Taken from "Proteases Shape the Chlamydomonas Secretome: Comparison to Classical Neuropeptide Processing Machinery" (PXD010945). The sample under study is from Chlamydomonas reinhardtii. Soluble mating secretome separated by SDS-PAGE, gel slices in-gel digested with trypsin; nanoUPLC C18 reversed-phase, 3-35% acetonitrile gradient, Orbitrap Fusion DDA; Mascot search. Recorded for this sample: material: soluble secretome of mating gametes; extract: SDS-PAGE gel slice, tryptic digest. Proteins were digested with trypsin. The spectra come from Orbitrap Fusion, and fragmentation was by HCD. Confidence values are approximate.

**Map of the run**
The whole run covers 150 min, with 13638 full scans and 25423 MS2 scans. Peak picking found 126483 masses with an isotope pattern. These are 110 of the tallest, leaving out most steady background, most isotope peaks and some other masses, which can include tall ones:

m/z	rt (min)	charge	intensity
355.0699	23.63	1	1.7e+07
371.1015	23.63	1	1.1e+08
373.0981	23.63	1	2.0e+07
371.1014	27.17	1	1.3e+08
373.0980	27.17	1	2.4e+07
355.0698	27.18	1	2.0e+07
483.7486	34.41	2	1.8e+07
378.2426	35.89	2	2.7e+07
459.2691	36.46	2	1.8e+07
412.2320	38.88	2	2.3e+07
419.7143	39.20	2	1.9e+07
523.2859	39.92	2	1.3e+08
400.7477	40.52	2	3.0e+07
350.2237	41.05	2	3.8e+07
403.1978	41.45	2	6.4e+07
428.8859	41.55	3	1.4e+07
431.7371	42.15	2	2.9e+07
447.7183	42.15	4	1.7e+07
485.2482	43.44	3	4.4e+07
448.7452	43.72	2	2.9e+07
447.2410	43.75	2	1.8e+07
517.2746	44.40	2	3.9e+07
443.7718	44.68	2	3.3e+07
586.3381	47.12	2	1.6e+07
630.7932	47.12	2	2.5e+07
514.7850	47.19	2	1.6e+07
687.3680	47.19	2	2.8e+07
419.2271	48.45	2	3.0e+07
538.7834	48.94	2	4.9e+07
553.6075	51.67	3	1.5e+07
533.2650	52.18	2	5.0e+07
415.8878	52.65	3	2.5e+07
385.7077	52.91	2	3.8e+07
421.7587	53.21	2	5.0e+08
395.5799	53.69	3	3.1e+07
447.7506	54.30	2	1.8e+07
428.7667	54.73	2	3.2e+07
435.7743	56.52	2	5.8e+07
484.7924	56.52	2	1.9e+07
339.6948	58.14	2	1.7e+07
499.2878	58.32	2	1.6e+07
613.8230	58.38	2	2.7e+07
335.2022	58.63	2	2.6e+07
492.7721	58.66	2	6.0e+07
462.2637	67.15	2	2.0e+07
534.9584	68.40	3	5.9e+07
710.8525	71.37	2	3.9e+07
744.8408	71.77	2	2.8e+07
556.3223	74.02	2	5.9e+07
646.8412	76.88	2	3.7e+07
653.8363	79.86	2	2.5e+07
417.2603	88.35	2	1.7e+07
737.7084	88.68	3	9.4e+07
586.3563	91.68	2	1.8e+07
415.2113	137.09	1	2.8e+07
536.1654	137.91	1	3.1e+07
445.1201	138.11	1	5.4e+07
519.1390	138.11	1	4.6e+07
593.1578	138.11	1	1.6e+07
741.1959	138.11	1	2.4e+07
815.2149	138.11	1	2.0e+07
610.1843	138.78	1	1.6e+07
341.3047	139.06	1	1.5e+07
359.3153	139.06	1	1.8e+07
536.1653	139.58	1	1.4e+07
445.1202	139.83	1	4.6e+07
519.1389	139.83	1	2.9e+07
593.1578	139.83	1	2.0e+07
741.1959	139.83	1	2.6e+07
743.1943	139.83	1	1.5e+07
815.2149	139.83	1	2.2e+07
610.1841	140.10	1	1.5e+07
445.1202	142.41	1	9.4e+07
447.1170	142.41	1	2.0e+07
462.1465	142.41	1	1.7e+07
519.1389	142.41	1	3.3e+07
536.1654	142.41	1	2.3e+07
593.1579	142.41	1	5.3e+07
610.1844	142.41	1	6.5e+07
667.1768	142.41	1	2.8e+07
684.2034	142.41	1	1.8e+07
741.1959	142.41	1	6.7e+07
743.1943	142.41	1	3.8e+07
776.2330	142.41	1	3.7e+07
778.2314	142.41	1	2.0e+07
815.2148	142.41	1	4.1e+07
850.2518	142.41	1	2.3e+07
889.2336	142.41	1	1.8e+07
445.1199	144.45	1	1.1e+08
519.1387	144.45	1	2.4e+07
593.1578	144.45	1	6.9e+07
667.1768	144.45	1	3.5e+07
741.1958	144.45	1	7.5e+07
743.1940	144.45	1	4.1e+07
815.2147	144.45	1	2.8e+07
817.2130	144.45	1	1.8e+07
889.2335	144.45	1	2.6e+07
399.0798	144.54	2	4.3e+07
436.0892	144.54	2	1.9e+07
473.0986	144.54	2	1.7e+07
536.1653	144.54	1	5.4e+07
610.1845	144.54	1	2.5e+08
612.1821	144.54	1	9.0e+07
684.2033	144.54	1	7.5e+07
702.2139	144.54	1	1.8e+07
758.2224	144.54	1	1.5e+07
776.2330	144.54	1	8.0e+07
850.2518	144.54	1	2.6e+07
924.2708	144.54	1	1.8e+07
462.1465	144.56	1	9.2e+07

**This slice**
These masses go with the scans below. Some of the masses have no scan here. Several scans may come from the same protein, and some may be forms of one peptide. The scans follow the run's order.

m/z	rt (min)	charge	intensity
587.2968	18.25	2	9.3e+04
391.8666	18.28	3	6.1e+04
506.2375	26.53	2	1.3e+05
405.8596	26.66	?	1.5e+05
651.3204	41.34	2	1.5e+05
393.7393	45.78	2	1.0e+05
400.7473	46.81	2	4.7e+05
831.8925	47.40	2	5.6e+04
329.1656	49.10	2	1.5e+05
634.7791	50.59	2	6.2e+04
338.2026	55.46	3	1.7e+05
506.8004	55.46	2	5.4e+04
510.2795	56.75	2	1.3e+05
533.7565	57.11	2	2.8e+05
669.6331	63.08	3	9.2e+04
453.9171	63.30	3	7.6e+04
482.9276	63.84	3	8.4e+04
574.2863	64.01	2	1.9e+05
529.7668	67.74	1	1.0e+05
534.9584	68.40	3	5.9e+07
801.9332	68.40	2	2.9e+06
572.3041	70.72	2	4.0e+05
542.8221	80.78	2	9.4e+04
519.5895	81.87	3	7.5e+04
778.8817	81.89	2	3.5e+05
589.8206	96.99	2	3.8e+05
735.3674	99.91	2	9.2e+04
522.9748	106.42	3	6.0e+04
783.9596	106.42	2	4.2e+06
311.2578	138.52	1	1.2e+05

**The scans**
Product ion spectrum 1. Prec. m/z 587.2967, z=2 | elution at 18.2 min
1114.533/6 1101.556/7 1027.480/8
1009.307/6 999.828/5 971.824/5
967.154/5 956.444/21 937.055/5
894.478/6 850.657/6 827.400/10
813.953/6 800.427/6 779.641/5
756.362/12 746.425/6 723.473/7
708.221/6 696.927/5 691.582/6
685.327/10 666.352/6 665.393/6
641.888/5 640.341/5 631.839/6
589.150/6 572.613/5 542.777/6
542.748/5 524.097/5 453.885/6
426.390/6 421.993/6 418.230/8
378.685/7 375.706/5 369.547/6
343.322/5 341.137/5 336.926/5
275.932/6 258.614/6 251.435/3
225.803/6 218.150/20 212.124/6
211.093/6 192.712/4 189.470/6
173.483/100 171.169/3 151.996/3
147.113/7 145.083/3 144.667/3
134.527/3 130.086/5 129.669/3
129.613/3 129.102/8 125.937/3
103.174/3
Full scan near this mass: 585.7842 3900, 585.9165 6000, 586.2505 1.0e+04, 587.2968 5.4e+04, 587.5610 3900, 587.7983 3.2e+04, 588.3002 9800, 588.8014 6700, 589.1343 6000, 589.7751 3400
Labelled peaks:
147.11: y1 +K
218.15: y2 +A
418.23: y4 +AE
685.33: b7
756.36: b8 +A
378.69: b8(2+)
827.40: b9 +A
956.44: b10 +E
1027.48: b11 +A
129.10: y1-H2O
130.09: y1-NH3
Call: RADAAEAAAEAK
Probability correct: 90%
Source protein: hydroxymethylglutaryl-CoA lyase (CHLRE_12g485550v5, A0A2K3D1S8)

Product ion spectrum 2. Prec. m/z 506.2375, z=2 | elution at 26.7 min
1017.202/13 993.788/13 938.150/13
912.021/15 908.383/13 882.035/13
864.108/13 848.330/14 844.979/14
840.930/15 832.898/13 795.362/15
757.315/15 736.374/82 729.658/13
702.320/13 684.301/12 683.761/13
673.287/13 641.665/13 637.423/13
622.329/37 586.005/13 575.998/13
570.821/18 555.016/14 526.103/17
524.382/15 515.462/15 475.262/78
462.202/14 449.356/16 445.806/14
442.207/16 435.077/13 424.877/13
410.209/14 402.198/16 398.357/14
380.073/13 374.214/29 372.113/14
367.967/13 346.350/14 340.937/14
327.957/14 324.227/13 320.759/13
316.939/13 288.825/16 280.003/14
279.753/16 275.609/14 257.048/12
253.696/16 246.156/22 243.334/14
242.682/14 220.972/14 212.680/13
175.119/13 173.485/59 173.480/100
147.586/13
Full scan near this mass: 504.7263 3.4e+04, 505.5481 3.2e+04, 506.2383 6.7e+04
Labelled peaks:
175.12: y1 +R
246.16: y2 +A
374.21: y3 +Q
475.26: y4 +T
622.33: y5 +F
736.37: y6 +N
442.21: y7(2+) +M[Oxidation]
410.21: y7-CH4SO(2+)
702.32: b7-CH4SO
Call: GAM[Oxidation]NFTQAR
Probability correct: 99%
Source protein: Uncharacterized protein (CHLRE_16g685573v5, A8JBB0)

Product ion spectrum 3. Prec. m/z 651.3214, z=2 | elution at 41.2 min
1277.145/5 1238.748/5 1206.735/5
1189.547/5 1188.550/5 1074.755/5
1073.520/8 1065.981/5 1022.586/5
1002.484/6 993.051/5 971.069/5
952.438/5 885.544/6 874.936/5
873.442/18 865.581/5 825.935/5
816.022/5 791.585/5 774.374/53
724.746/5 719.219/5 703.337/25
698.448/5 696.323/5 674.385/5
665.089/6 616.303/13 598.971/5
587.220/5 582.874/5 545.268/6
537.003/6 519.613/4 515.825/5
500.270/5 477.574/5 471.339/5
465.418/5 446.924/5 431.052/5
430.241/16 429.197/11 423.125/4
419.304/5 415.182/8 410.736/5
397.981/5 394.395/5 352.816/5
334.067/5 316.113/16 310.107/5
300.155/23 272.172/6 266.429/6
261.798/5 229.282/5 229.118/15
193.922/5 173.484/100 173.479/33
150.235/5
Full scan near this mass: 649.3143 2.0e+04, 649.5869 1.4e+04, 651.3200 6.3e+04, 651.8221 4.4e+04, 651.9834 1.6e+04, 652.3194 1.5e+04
Labelled peaks:
272.17: y2 +PR
430.24: y4 +GT
545.27: y5 +D
616.30: y6 +A
703.34: y7 +S
774.37: y8 +A
873.44: y9 +V
1002.48: y10 +E
1073.52: y11 +A
1188.55: y12 +D
229.12: b2 +ID
300.16: b3 +A
429.20: b4 +E
316.11: internal-DAE
415.18: internal-DAEV
1189.55: y12 13C
Call: IDAEVASADGTPR
Probability correct: 99%
Source protein: Peptidyl-prolyl cis-trans isomerase (CHLRE_14g619300v5, A0A2K3CXU9)

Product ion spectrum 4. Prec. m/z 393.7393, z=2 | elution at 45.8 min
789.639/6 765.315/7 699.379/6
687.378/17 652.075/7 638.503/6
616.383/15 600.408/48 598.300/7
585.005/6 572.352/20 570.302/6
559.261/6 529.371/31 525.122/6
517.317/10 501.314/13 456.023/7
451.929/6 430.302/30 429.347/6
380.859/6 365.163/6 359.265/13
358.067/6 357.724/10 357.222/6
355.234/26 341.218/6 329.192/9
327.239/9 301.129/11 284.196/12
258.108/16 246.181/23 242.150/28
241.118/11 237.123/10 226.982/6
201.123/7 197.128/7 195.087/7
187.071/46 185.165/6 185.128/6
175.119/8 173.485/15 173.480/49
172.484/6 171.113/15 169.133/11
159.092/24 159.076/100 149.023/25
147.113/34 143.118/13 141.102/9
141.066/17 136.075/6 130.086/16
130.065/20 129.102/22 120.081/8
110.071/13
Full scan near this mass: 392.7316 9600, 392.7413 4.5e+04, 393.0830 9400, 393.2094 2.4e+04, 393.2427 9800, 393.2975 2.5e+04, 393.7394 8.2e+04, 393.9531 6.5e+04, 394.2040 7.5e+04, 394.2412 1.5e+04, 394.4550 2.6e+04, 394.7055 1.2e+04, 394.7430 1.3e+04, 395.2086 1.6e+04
Labelled peaks:
147.11: y1 +K
246.18: y2 +V
359.27: y3 +L
430.30: y4 +A
529.37: y5 +V
600.41: y6 +A
187.07: b2 +DA
258.11: b3 +A
129.10: y1-H2O
130.09: y1-NH3
159.08: a2
242.15: internal-AAV
284.20: internal-VAL
355.23: internal-AVAL
Call: DAAVALVK
Probability correct: 99%
Source protein: Uncharacterized protein (CHLRE_14g625500v5, A0A2K3CYA2)

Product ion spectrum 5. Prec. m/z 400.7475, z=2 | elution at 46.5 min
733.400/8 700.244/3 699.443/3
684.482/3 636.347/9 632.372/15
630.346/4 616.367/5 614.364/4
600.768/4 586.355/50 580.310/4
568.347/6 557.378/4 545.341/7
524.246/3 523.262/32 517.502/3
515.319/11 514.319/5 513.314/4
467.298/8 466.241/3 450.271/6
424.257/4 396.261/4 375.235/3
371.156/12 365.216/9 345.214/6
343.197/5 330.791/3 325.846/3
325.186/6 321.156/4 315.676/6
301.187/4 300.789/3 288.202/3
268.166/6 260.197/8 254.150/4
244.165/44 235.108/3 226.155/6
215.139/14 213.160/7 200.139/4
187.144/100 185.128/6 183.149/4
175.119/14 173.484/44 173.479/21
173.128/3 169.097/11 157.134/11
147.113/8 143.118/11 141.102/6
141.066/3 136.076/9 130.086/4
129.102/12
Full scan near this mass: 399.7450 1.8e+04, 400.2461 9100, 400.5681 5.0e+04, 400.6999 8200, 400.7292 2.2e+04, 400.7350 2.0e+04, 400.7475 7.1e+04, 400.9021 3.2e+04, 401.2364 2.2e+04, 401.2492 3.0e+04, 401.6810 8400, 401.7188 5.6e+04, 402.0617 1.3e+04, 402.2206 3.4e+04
Labelled peaks:
147.11: y1 +K
244.17: y2 +P
345.21: y3 +T
515.32: y5 +GL
586.36: y6 +A
699.44: y7 +L
215.14: b2 +TL
343.20: b4 +AG
129.10: y1-H2O
130.09: y1-NH3
226.16: y2-H2O
568.35: y6-H2O
268.17: b3-H2O
325.19: b4-H2O
187.14: a2
157.13: internal-LA-CO
185.13: internal-LA
Call: TLAGLTPK
Probability correct: 99%
Source protein: Phosphoglycerate kinase, chloroplastic (P41758)

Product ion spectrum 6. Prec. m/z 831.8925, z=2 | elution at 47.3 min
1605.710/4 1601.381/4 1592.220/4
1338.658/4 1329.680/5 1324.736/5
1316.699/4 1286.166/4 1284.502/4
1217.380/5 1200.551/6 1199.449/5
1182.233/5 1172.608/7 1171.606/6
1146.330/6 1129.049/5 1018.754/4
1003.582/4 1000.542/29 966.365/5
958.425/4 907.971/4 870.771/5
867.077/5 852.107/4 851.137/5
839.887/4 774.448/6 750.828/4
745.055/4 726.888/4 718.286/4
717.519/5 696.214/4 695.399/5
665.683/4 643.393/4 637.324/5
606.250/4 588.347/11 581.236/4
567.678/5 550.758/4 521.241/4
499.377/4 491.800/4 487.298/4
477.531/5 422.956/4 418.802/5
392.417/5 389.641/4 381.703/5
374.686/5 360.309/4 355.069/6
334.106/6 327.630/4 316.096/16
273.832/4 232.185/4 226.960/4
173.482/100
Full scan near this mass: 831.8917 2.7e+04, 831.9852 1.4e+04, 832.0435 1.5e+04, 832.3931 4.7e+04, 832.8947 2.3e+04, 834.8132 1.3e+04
Labelled peaks:
487.30: y4
588.35: y5 +T
774.45: y7 +SV
1000.54: y9 +PE
1171.61: y11 +GN
1329.68: y13 +AS
334.11: b3 +EGM[Oxidation]
316.10: b3-H2O
1172.61: y11 13C
Call: EGM[Oxidation]ASGNPESVTLQAR
Probability correct: 90%
Source protein: Uncharacterized protein (CHLRE_14g625500v5, A0A2K3CYA2)

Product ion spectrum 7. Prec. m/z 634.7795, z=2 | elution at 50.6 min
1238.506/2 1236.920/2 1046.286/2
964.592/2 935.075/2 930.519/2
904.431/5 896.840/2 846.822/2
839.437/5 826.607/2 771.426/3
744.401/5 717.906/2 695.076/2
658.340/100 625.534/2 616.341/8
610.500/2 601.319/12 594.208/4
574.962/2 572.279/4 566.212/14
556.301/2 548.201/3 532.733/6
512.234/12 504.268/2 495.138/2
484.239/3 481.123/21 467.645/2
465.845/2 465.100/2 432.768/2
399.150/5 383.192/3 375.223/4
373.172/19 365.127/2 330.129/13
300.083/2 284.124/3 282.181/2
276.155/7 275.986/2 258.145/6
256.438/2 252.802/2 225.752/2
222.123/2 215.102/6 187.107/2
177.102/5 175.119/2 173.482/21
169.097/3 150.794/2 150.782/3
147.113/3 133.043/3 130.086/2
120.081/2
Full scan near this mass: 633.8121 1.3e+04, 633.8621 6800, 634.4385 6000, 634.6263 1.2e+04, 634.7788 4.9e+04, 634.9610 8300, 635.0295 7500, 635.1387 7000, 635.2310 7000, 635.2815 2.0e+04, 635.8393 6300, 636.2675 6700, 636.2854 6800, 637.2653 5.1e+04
Labelled peaks:
175.12: y1 +R
616.34: y6
744.40: y7 +Q
904.43: y8 +C[Carbamidomethyl]
532.73: y9(2+) +C[Carbamidomethyl]
365.13: b3 +GFC[Carbamidomethyl]
177.10: a2
120.08: imm(F)
133.04: imm(C(cam))
Call: GFC[Carbamidomethyl]C[Carbamidomethyl]QGGDIVR
Probability correct: 90%
Source protein: Peptidyl-prolyl cis-trans isomerase (CHLRE_14g619300v5, A0A2K3CXU9)

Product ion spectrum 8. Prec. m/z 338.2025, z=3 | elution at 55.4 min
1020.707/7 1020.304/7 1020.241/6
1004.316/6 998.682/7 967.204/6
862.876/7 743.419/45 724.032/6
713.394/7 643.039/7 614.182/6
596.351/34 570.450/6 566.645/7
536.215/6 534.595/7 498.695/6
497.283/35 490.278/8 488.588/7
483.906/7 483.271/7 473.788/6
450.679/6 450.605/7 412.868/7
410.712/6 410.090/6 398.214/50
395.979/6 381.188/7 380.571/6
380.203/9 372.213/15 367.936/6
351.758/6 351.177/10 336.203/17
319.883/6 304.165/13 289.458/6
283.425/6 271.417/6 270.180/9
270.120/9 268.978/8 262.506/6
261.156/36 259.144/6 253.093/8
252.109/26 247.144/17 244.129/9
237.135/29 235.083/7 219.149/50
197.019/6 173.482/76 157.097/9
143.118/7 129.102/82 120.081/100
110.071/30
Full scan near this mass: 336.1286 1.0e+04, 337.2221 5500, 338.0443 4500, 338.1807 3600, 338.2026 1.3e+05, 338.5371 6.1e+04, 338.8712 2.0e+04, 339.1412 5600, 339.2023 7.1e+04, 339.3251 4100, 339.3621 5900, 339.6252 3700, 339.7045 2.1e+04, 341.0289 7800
Labelled peaks:
261.16: y2 +NK
398.21: y3 +H
497.28: y4 +V
596.35: y5 +V
743.42: y6 +F
372.21: y6(2+)
270.18: b3 +LGV
129.10: y1-H2O
244.13: y2-NH3
380.20: y3-H2O
381.19: y3-NH3
143.12: a2
304.17: internal-GVF
336.20: internal-VVH
351.18: internal-VHN
483.27: internal-FVVH
110.07: imm(H)
120.08: imm(F)
Call: LGVFVVHNK
Probability correct: 99%
Source protein: Uncharacterized protein (CHLRE_04g217934v5, A0A2K3DTH0)

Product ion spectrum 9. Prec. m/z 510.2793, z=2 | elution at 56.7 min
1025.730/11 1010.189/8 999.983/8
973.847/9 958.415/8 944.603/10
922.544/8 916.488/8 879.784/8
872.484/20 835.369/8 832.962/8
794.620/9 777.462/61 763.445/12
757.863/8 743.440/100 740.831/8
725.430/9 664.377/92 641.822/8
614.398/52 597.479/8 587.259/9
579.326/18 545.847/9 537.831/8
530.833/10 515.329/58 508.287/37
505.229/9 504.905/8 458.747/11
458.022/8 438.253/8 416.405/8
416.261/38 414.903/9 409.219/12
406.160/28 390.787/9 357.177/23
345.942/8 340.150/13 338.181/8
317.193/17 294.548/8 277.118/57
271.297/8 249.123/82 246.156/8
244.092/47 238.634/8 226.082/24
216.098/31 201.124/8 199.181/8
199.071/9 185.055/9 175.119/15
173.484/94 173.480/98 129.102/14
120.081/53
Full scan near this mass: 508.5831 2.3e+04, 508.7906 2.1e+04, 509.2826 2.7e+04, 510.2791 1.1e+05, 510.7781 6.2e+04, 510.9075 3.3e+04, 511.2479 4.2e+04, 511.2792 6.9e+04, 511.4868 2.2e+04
Labelled peaks:
175.12: y1 +R
246.16: y2 +A
317.19: y3 +A
416.26: y4 +V
515.33: y5 +V
614.40: y6 +V
743.44: y7 +E
872.48: y8 +E
277.12: b2 +FE
406.16: b3 +E
505.23: b4 +V
725.43: y7-H2O
249.12: a2
120.08: imm(F)
Call: FEEVVVAAR
Probability correct: 99%
Source protein: hydroxymethylglutaryl-CoA lyase (CHLRE_12g485550v5, A0A2K3D1S8)

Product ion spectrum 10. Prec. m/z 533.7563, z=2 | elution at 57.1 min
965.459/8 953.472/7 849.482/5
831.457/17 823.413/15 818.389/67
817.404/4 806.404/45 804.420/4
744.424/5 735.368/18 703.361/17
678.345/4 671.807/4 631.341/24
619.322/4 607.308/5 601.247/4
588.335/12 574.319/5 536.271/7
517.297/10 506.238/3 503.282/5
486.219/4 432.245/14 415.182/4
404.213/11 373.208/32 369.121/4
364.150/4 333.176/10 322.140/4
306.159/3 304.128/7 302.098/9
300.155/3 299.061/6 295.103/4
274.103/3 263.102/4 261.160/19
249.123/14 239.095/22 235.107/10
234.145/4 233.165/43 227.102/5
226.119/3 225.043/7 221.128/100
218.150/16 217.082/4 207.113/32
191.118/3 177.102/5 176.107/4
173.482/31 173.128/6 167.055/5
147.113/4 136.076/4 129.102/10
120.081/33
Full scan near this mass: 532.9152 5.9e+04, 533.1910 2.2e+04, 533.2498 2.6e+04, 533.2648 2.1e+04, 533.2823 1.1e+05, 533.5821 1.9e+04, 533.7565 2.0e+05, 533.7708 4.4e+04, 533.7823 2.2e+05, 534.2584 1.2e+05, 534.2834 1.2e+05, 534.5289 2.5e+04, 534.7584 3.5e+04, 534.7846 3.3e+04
Labelled peaks:
147.11: y1 +K
218.15: y2 +A
333.18: y3 +D
404.21: y4 +A
517.30: y5 +L
588.34: y6 +A
703.36: y7 +D
818.39: y8 +N[Deamidated]
965.46: y9 +F
249.12: b2 +TF
364.15: b3 +N[Deamidated]
129.10: y1-H2O
221.13: a2
300.16: internal-DAL
302.10: internal-N[Deamidated]DA
415.18: internal-N[Deamidated]DAL
120.08: imm(F)
Call: TFN[Deamidated]DALADAK
Probability correct: 99%
Source protein: Phosphoglycerate kinase, chloroplastic (P41758)

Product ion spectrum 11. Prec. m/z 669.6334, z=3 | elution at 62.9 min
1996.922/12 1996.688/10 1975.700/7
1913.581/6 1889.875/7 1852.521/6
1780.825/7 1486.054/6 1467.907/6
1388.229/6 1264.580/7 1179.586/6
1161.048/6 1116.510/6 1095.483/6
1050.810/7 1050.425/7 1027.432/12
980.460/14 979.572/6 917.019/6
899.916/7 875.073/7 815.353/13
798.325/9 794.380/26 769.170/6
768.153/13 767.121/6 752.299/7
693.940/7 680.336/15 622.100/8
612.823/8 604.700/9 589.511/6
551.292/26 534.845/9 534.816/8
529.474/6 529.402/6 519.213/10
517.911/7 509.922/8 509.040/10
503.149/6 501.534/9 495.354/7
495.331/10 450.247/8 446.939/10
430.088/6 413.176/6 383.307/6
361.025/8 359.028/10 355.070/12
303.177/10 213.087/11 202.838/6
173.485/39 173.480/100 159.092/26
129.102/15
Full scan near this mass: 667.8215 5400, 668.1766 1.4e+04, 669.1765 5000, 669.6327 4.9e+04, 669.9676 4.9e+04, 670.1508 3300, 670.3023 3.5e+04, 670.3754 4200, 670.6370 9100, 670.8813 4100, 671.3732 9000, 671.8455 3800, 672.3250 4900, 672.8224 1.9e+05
Labelled peaks:
303.18: y3 +GAR
450.25: y4 +F
551.29: y5 +T
680.34: y6 +E
794.38: y7 +N
980.46: y8 +W
1095.48: y9 +D
815.35: b7
1027.43: b9 +PD
798.33: b7-NH3
159.09: imm(W)
Call: VKDDNENPDWNETFGAR
Probability correct: 99%
Source protein: Uncharacterized protein (CHLRE_16g685573v5, A8JBB0)

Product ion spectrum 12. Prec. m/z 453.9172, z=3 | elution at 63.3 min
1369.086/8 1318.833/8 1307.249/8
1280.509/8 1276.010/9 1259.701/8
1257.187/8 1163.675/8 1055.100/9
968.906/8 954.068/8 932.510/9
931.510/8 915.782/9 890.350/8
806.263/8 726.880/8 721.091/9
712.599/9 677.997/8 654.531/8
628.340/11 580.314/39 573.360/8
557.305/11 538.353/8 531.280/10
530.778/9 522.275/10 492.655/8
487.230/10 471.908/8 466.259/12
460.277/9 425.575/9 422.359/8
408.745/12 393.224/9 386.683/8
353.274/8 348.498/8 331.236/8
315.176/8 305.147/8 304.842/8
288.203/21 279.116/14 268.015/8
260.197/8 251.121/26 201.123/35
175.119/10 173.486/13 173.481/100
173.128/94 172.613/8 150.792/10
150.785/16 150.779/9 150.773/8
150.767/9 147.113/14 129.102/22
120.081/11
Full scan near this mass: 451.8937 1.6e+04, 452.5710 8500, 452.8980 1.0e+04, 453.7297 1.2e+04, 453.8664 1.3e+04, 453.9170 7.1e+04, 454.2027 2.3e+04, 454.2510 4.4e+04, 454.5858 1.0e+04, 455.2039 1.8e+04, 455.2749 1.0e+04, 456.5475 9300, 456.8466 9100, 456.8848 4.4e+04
Labelled peaks:
147.11: y1 +K
331.24: y3 +LA
460.28: y4 +E
573.36: y5 +I
408.75: y7(2+) +DK
931.51: y8 +D
466.26: y8(2+)
530.78: y9(2+) +E
580.31: y10(2+) +V
201.12: b2 +SL
129.10: y1-H2O
628.34: y11-NH3(2+)
173.13: a2
531.28: y9(2+) 13C
932.51: y8 13C
Call: SLVEDDKIELAK
Probability correct: 99%
Source protein: Phosphoglycerate kinase, chloroplastic (P41758)

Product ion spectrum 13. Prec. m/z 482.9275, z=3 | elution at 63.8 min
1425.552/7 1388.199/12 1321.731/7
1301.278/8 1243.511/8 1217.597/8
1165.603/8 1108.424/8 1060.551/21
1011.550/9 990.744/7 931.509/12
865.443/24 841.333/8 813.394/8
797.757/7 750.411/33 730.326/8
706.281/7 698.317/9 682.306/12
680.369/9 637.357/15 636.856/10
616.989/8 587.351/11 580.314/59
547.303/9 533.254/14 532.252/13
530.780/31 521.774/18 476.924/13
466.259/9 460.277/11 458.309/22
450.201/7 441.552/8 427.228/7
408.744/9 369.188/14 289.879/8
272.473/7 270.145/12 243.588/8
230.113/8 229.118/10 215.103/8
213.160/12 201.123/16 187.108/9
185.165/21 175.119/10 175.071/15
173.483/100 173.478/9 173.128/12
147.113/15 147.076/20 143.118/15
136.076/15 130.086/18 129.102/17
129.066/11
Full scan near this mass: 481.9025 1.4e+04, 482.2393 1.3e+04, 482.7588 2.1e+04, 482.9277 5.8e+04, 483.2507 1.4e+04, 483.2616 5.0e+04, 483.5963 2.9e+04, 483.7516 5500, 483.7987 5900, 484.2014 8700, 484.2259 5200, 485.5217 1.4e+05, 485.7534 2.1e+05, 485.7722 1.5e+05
Compared with scan 12, this peptide measures about 87.03 Da heavier. Shared peaks include that scan's y1, y4, y7(2+), y8, y8(2+), y9(2+) and y10(2+).
Labelled peaks:
147.11: y1 +K
460.28: y4 +ELA
408.74: y7(2+) +DKI
931.51: y8 +D
466.26: y8(2+)
1060.55: y9 +E
530.78: y9(2+)
580.31: y10(2+) +V
636.86: y11(2+) +L
680.37: y12(2+) +S
175.07: b2 +SS
129.10: y1-H2O
130.09: y1-NH3
201.12: y2-NH3
521.77: y9-H2O(2+)
270.15: b3-H2O
147.08: a2
476.92: prec-H2O(3+)
637.36: y11(2+) 13C
Call: SSLVEDDKIELAK
Probability correct: 99%
Source protein: Phosphoglycerate kinase, chloroplastic (P41758)

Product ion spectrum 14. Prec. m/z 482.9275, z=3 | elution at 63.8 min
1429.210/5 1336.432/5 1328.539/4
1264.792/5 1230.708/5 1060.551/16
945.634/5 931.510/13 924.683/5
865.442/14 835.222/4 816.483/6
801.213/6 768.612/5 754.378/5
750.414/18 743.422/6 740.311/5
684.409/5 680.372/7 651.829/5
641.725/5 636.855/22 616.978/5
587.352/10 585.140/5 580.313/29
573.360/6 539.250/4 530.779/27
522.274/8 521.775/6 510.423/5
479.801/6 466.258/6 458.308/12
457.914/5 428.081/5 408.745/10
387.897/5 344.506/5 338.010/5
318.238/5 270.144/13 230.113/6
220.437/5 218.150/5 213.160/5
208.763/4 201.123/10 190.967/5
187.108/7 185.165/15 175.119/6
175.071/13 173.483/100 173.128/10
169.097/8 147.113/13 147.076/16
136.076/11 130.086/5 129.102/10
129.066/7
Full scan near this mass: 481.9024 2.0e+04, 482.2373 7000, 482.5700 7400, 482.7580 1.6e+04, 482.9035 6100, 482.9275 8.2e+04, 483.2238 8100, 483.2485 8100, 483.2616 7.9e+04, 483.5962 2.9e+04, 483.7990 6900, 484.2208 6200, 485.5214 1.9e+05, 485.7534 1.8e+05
The same precursor as scan 13 and at about the same time. Recurring here: that scan's y7(2+), y8, y8(2+), y9, y9(2+), y10(2+), y11(2+) and y12(2+).
Labelled peaks:
147.11: y1 +K
218.15: y2 +A
573.36: y5 +IEL
816.48: y7 +DK
408.75: y7(2+)
931.51: y8 +D
466.26: y8(2+)
1060.55: y9 +E
530.78: y9(2+)
580.31: y10(2+) +V
636.86: y11(2+) +L
680.37: y12(2+) +S
175.07: b2 +SS
129.10: y1-H2O
130.09: y1-NH3
201.12: y2-NH3
521.78: y9-H2O(2+)
270.14: b3-H2O
147.08: a2
522.27: y9-H2O(2+) 13C
Call: SSLVEDDKIELAK
Probability correct: 99%
Source protein: Phosphoglycerate kinase, chloroplastic (P41758)

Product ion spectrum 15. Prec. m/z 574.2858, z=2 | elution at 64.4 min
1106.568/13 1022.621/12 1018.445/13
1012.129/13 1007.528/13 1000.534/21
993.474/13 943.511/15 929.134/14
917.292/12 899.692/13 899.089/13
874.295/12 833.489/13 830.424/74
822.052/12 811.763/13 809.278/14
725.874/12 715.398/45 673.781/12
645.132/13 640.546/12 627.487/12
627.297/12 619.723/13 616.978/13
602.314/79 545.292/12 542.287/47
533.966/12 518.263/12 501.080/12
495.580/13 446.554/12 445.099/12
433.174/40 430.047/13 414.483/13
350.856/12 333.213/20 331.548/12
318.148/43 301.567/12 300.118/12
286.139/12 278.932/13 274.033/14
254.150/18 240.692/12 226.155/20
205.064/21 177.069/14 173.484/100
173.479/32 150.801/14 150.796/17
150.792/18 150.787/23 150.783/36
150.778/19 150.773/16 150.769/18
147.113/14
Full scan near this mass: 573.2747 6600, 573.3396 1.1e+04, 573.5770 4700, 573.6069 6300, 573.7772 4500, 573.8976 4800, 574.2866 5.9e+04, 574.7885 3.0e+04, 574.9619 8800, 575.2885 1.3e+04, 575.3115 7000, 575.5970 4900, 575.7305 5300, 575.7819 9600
Labelled peaks:
147.11: y1 +K
333.21: y3 +SV
545.29: y5 +PD
602.31: y6 +G
715.40: y7 +I
830.42: y8 +D
943.51: y9 +L
1000.53: y10 +G
205.06: b2 +M[Oxidation]G
318.15: b3 +L
433.17: b4 +D
254.15: b3-CH4SO
177.07: a2
542.29: prec-CH4SO(2+)
286.14: internal-GLD
300.12: internal-PDS
Call: M[Oxidation]GLDIGPDSVK
Probability correct: 99%
Source protein: Phosphoglycerate kinase, chloroplastic (P41758)

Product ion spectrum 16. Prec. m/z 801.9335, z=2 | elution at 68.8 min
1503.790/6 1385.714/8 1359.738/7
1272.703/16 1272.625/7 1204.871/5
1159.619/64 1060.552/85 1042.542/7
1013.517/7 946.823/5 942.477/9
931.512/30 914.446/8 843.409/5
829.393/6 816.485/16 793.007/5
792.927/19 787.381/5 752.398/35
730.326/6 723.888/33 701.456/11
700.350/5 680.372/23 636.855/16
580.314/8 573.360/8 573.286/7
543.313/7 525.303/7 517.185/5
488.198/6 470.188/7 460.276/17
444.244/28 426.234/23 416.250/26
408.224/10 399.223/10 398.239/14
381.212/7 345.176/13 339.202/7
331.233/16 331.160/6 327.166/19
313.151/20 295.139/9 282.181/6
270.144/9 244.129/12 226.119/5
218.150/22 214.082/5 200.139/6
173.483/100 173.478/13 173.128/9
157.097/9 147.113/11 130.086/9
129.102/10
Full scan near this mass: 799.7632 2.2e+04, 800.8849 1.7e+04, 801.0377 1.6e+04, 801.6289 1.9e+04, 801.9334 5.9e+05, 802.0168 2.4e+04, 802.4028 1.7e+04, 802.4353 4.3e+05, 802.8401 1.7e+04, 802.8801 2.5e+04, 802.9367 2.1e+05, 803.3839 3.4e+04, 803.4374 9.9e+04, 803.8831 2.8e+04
Against scan 13, this peptide measures about 156.09 Da heavier. Shared peaks include that scan's y1, y4, y8, y9, y10(2+), y11(2+) and y12(2+). Moved by the same mass: scan 13's b2 to 331.16 (b4 here).
Labelled peaks:
147.11: y1 +K
218.15: y2 +A
331.23: y3 +L
460.28: y4 +E
573.36: y5 +I
701.46: y6 +K
816.49: y7 +D
931.51: y8 +D
1060.55: y9 +E
1159.62: y10 +V
580.31: y10(2+)
1272.70: y11 +L
636.86: y11(2+)
1359.74: y12 +S
680.37: y12(2+)
723.89: y13(2+) +S
1503.79: y14 +G
752.40: y14(2+)
157.10: b2 +VG
244.13: b3 +S
331.16: b4 +S
444.24: b5 +L
543.31: b6 +V
787.38: b8 +ED
1272.63: b12
1385.71: b13 +L
130.09: y1-NH3
200.14: y2-H2O
1042.54: y9-H2O
226.12: b3-H2O
313.15: b4-H2O
426.23: b5-H2O
525.30: b6-H2O
129.10: a2
416.25: a5
792.93: prec-H2O(2+)
345.18: internal-GSSL
488.20: internal-EDDK
Call: VGSSLVEDDKIELAK
Probability correct: 99%
Source protein: Phosphoglycerate kinase, chloroplastic (P41758)

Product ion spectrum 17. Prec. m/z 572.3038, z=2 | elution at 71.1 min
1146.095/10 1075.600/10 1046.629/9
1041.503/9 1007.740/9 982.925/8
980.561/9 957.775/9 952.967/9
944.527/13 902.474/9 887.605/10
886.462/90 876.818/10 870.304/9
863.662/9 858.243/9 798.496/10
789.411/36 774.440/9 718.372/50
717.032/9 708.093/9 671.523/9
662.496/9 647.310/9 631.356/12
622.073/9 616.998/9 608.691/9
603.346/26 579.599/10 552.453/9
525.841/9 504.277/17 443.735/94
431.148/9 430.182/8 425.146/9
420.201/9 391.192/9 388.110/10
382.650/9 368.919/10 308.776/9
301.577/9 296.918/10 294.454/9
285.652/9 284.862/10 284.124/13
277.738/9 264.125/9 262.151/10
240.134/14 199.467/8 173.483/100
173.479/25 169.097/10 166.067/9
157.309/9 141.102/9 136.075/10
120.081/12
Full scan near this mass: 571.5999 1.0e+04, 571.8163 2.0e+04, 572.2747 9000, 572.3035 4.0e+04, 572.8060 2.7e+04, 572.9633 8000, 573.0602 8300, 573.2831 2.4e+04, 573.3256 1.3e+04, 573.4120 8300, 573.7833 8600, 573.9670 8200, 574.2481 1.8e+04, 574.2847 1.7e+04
Labelled peaks:
262.15: y2 +SR
391.19: y3 +E
504.28: y4 +L
603.35: y5 +V
718.37: y6 +D
789.41: y7 +A
886.46: y8 +P
443.74: y8(2+)
240.13: b3-H2O
284.12: internal-PAD
Call: GSLPADVLESR
Probability correct: 99%
Source protein: Uncharacterized protein (CHLRE_04g217934v5, A0A2K3DTH0)

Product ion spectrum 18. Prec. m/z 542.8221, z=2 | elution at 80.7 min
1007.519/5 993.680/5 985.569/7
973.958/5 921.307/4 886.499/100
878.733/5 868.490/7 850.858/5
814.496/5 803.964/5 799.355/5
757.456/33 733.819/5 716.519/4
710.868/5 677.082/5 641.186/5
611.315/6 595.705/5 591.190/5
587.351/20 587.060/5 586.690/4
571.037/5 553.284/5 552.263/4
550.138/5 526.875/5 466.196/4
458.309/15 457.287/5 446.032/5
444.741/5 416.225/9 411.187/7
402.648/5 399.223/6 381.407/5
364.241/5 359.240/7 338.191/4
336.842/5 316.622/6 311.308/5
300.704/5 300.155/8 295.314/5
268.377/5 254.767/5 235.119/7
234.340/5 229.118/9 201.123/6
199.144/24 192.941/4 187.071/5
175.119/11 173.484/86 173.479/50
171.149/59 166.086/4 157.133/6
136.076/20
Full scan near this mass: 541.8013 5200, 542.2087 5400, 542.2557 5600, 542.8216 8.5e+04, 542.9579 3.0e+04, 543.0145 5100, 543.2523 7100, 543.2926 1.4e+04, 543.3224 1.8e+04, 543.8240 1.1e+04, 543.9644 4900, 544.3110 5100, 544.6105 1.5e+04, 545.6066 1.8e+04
Labelled peaks:
175.12: y1 +R
359.24: y3 +LA
458.31: y4 +V
587.35: y5 +E
757.46: y7 +GL
886.50: y8 +E
985.57: y9 +V
199.14: b2 +VV
868.49: y8-H2O
171.15: a2
187.07: internal-EG
201.12: internal-VE-CO
229.12: internal-VE
300.16: internal-EGL
399.22: internal-VEGL
Call: VVEGLEVLAR
Probability correct: 99%
Source protein: Peptidyl-prolyl cis-trans isomerase (CHLRE_14g619300v5, A0A2K3CXU9)

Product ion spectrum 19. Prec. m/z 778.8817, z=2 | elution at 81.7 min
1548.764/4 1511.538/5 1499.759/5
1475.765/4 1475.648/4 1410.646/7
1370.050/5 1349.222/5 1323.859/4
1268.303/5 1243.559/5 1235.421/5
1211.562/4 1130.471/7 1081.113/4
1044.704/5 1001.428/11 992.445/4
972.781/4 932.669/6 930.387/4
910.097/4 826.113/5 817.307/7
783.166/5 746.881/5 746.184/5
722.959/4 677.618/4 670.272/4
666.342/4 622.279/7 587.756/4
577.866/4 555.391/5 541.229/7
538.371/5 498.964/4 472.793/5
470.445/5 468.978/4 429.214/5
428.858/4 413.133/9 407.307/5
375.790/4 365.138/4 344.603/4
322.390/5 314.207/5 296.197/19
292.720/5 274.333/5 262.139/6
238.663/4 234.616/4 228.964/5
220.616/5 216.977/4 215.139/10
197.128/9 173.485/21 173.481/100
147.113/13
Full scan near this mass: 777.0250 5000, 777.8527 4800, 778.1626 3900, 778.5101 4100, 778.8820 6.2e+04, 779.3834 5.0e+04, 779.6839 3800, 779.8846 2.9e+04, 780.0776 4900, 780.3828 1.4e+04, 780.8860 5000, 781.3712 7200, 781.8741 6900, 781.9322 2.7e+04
Labelled peaks:
147.11: y1 +K
262.14: y2 +D
413.13: y3 +C[Trioxidation]
541.23: y4 +K
670.27: y5 +E
817.31: y6 +M[Oxidation]
930.39: y7 +L
1001.43: y8 +A
1130.47: y9 +E
1243.56: y10 +I
622.28: y10(2+)
215.14: b2 +IT
314.21: b3 +V
1410.65: b12
197.13: b2-H2O
296.20: b3-H2O
746.88: prec-CH4SO(2+)
Call: ITVIEALM[Oxidation]EKC[Trioxidation]DK
Probability correct: 90%
Source protein: Phosphoglycerate kinase, chloroplastic (P41758)

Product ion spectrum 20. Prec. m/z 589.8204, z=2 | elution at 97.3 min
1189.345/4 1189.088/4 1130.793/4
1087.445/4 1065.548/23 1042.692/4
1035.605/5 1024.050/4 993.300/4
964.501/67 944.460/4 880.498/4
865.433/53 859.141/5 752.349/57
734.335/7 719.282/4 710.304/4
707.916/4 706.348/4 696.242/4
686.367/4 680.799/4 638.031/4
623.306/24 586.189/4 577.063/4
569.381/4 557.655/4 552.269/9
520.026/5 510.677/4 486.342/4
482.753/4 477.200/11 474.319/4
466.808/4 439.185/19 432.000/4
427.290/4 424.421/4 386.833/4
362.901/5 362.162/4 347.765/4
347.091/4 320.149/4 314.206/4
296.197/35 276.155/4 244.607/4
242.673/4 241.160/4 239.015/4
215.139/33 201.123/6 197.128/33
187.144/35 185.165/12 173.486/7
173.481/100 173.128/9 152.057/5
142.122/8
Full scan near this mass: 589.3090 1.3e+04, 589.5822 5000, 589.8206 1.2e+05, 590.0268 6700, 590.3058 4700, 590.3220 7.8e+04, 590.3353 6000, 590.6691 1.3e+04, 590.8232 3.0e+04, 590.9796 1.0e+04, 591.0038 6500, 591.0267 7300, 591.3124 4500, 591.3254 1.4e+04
Relative to scan 19, this peptide measures about 378.12 Da lighter. Shared peaks include that scan's b2 and b3. Moved by the same mass: that scan's y6 to 439.19 (y3 here), y7 to 552.27 (y4 here), y8 to 623.31 (y5 here), y9 to 752.35 (y6 here), y10 to 865.43 (y7 here).
Labelled peaks:
276.16: y2 +EK
439.19: y3 +M[Dioxidation]
552.27: y4 +L
623.31: y5 +A
752.35: y6 +E
865.43: y7 +I
964.50: y8 +V
482.75: y8(2+)
1065.55: y9 +T
215.14: b2 +IT
314.21: b3 +V
427.29: b4 +I
734.34: y6-H2O
197.13: b2-H2O
296.20: b3-H2O
187.14: a2
173.13: internal-TV-CO
201.12: internal-TV
477.20: internal-EALM[Dioxidation]
Call: ITVIEALM[Dioxidation]EK
Probability correct: 90%
Source protein: Phosphoglycerate kinase, chloroplastic (P41758)

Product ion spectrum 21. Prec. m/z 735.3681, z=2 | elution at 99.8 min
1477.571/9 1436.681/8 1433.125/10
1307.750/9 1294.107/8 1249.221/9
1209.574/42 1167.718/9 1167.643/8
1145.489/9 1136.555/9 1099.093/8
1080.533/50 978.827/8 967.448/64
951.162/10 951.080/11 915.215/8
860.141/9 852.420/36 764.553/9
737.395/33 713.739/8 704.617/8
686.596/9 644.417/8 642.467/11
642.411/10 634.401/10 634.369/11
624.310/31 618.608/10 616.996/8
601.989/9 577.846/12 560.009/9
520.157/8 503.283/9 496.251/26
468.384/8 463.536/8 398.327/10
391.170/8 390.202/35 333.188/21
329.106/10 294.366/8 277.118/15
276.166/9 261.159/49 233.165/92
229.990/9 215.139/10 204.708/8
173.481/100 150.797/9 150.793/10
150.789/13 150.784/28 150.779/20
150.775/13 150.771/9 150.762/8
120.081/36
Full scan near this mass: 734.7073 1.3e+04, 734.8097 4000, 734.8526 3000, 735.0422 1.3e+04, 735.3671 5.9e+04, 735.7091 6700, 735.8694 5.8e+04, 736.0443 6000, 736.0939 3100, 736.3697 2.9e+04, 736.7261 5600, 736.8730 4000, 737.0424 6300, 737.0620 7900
Labelled peaks:
276.17: y2 +TR
333.19: y3 +G
496.25: y4 +Y
624.31: y5 +Q
737.40: y6 +L
852.42: y7 +D
967.45: y8 +D
1080.53: y9 +L
1209.57: y10 +E
261.16: b2 +LF
390.20: b3 +E
503.28: b4 +L
233.17: a2
277.12: internal-FE
120.08: imm(F)
Call: LFELDDLQYGTR
Probability correct: 99%
Source protein: Uncharacterized protein (CHLRE_16g685573v5, A8JBB0)

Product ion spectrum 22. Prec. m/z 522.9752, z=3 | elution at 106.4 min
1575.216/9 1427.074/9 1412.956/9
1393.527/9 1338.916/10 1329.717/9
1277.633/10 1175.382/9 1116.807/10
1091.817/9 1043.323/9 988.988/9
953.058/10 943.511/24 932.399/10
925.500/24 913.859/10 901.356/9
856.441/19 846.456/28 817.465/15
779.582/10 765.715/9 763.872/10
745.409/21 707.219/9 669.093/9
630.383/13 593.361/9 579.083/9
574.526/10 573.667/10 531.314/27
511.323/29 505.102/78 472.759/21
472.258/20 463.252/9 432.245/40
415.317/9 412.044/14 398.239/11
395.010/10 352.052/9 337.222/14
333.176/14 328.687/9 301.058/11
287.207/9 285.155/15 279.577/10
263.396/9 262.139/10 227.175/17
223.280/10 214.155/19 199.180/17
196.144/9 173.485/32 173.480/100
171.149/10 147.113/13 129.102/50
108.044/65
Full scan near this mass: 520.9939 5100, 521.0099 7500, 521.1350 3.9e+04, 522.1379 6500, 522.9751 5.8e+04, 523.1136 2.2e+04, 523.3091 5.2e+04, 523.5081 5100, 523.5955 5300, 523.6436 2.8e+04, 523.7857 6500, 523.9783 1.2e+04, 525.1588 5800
Labelled peaks:
147.11: y1 +K
262.14: y2 +D
333.18: y3 +A
432.25: y4 +V
531.31: y5 +V
630.38: y6 +V
745.41: y7 +D
846.46: y8 +T
943.51: y9 +P
472.26: y9(2+)
285.16: b3 +GVQ
398.24: b4 +L
511.32: b5 +L
925.50: y9-H2O
463.25: y9-H2O(2+)
129.10: a2
472.76: y9(2+) 13C
Call: GVQLLLPTDVVVADK
Probability correct: 99%
Source protein: Phosphoglycerate kinase, chloroplastic (P41758)

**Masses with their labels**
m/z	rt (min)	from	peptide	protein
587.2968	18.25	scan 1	RADAAEAAAEAK	hydroxymethylglutaryl-CoA lyase (A0A2K3D1S8)
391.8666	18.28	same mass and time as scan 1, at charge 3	RADAAEAAAEAK	hydroxymethylglutaryl-CoA lyase (A0A2K3D1S8)
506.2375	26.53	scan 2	GAM[Oxidation]NFTQAR	Uncharacterized protein (A8JBB0)
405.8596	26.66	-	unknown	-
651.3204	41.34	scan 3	IDAEVASADGTPR	Peptidyl-prolyl cis-trans isomerase (A0A2K3CXU9)
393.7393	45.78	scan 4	DAAVALVK	Uncharacterized protein (A0A2K3CYA2)
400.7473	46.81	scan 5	TLAGLTPK	Phosphoglycerate kinase, chloroplastic (P41758)
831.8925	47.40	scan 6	EGM[Oxidation]ASGNPESVTLQAR	Uncharacterized protein (A0A2K3CYA2)
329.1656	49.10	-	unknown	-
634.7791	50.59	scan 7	GFC[Carbamidomethyl]C[Carbamidomethyl]QGGDIVR	Peptidyl-prolyl cis-trans isomerase (A0A2K3CXU9)
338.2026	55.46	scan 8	LGVFVVHNK	Uncharacterized protein (A0A2K3DTH0)
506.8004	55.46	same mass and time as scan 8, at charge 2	LGVFVVHNK	Uncharacterized protein (A0A2K3DTH0)
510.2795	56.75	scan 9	FEEVVVAAR	hydroxymethylglutaryl-CoA lyase (A0A2K3D1S8)
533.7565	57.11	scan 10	TFN[Deamidated]DALADAK	Phosphoglycerate kinase, chloroplastic (P41758)
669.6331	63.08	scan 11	VKDDNENPDWNETFGAR	Uncharacterized protein (A8JBB0)
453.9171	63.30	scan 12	SLVEDDKIELAK	Phosphoglycerate kinase, chloroplastic (P41758)
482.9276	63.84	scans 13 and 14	SSLVEDDKIELAK	Phosphoglycerate kinase, chloroplastic (P41758)
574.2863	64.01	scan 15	M[Oxidation]GLDIGPDSVK	Phosphoglycerate kinase, chloroplastic (P41758)
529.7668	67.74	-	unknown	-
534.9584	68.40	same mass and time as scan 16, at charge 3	VGSSLVEDDKIELAK	Phosphoglycerate kinase, chloroplastic (P41758)
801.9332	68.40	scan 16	VGSSLVEDDKIELAK	Phosphoglycerate kinase, chloroplastic (P41758)
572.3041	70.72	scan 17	GSLPADVLESR	Uncharacterized protein (A0A2K3DTH0)
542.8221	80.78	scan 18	VVEGLEVLAR	Peptidyl-prolyl cis-trans isomerase (A0A2K3CXU9)
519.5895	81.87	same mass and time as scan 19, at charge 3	ITVIEALM[Oxidation]EKC[Trioxidation]DK	Phosphoglycerate kinase, chloroplastic (P41758)
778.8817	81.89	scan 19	ITVIEALM[Oxidation]EKC[Trioxidation]DK	Phosphoglycerate kinase, chloroplastic (P41758)
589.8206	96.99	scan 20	ITVIEALM[Dioxidation]EK	Phosphoglycerate kinase, chloroplastic (P41758)
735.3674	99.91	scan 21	LFELDDLQYGTR	Uncharacterized protein (A8JBB0)
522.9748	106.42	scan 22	GVQLLLPTDVVVADK	Phosphoglycerate kinase, chloroplastic (P41758)
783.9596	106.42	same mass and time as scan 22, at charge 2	GVQLLLPTDVVVADK	Phosphoglycerate kinase, chloroplastic (P41758)
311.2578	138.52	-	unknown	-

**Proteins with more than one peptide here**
- Scans 1 and 9: 2 peptides of hydroxymethylglutaryl-CoA lyase (CHLRE_12g485550v5, A0A2K3D1S8). These scans cover residues 164-172 and 341-352 of its 362 residues.
- Scans 2, 11 and 21: 3 peptides of Uncharacterized protein (CHLRE_16g685573v5, A8JBB0). These scans cover residues 44-60, 273-281 and 365-376 of its 403 residues.
- Scans 3, 7 and 18: 3 peptides of Peptidyl-prolyl cis-trans isomerase (CHLRE_14g619300v5, A0A2K3CXU9). These scans cover residues 78-88 and 153-175 of its 186 residues.
- Scans 4 and 6: 2 peptides of Uncharacterized protein (CHLRE_14g625500v5, A0A2K3CYA2). These scans cover residues 34-49 and 167-174 of its 478 residues.
- Scans 5, 10, 12, 13, 14, 15, 16, 19, 20 and 22: 9 peptides of Phosphoglycerate kinase, chloroplastic (P41758). These scans cover residues 267-279, 298-312, 322-336, 356-376 and 402-409 of its 461 residues.
- Scans 8 and 17: 2 peptides of Uncharacterized protein (CHLRE_04g217934v5, A0A2K3DTH0). These scans cover residues 150-158 and 164-174 of its 221 residues.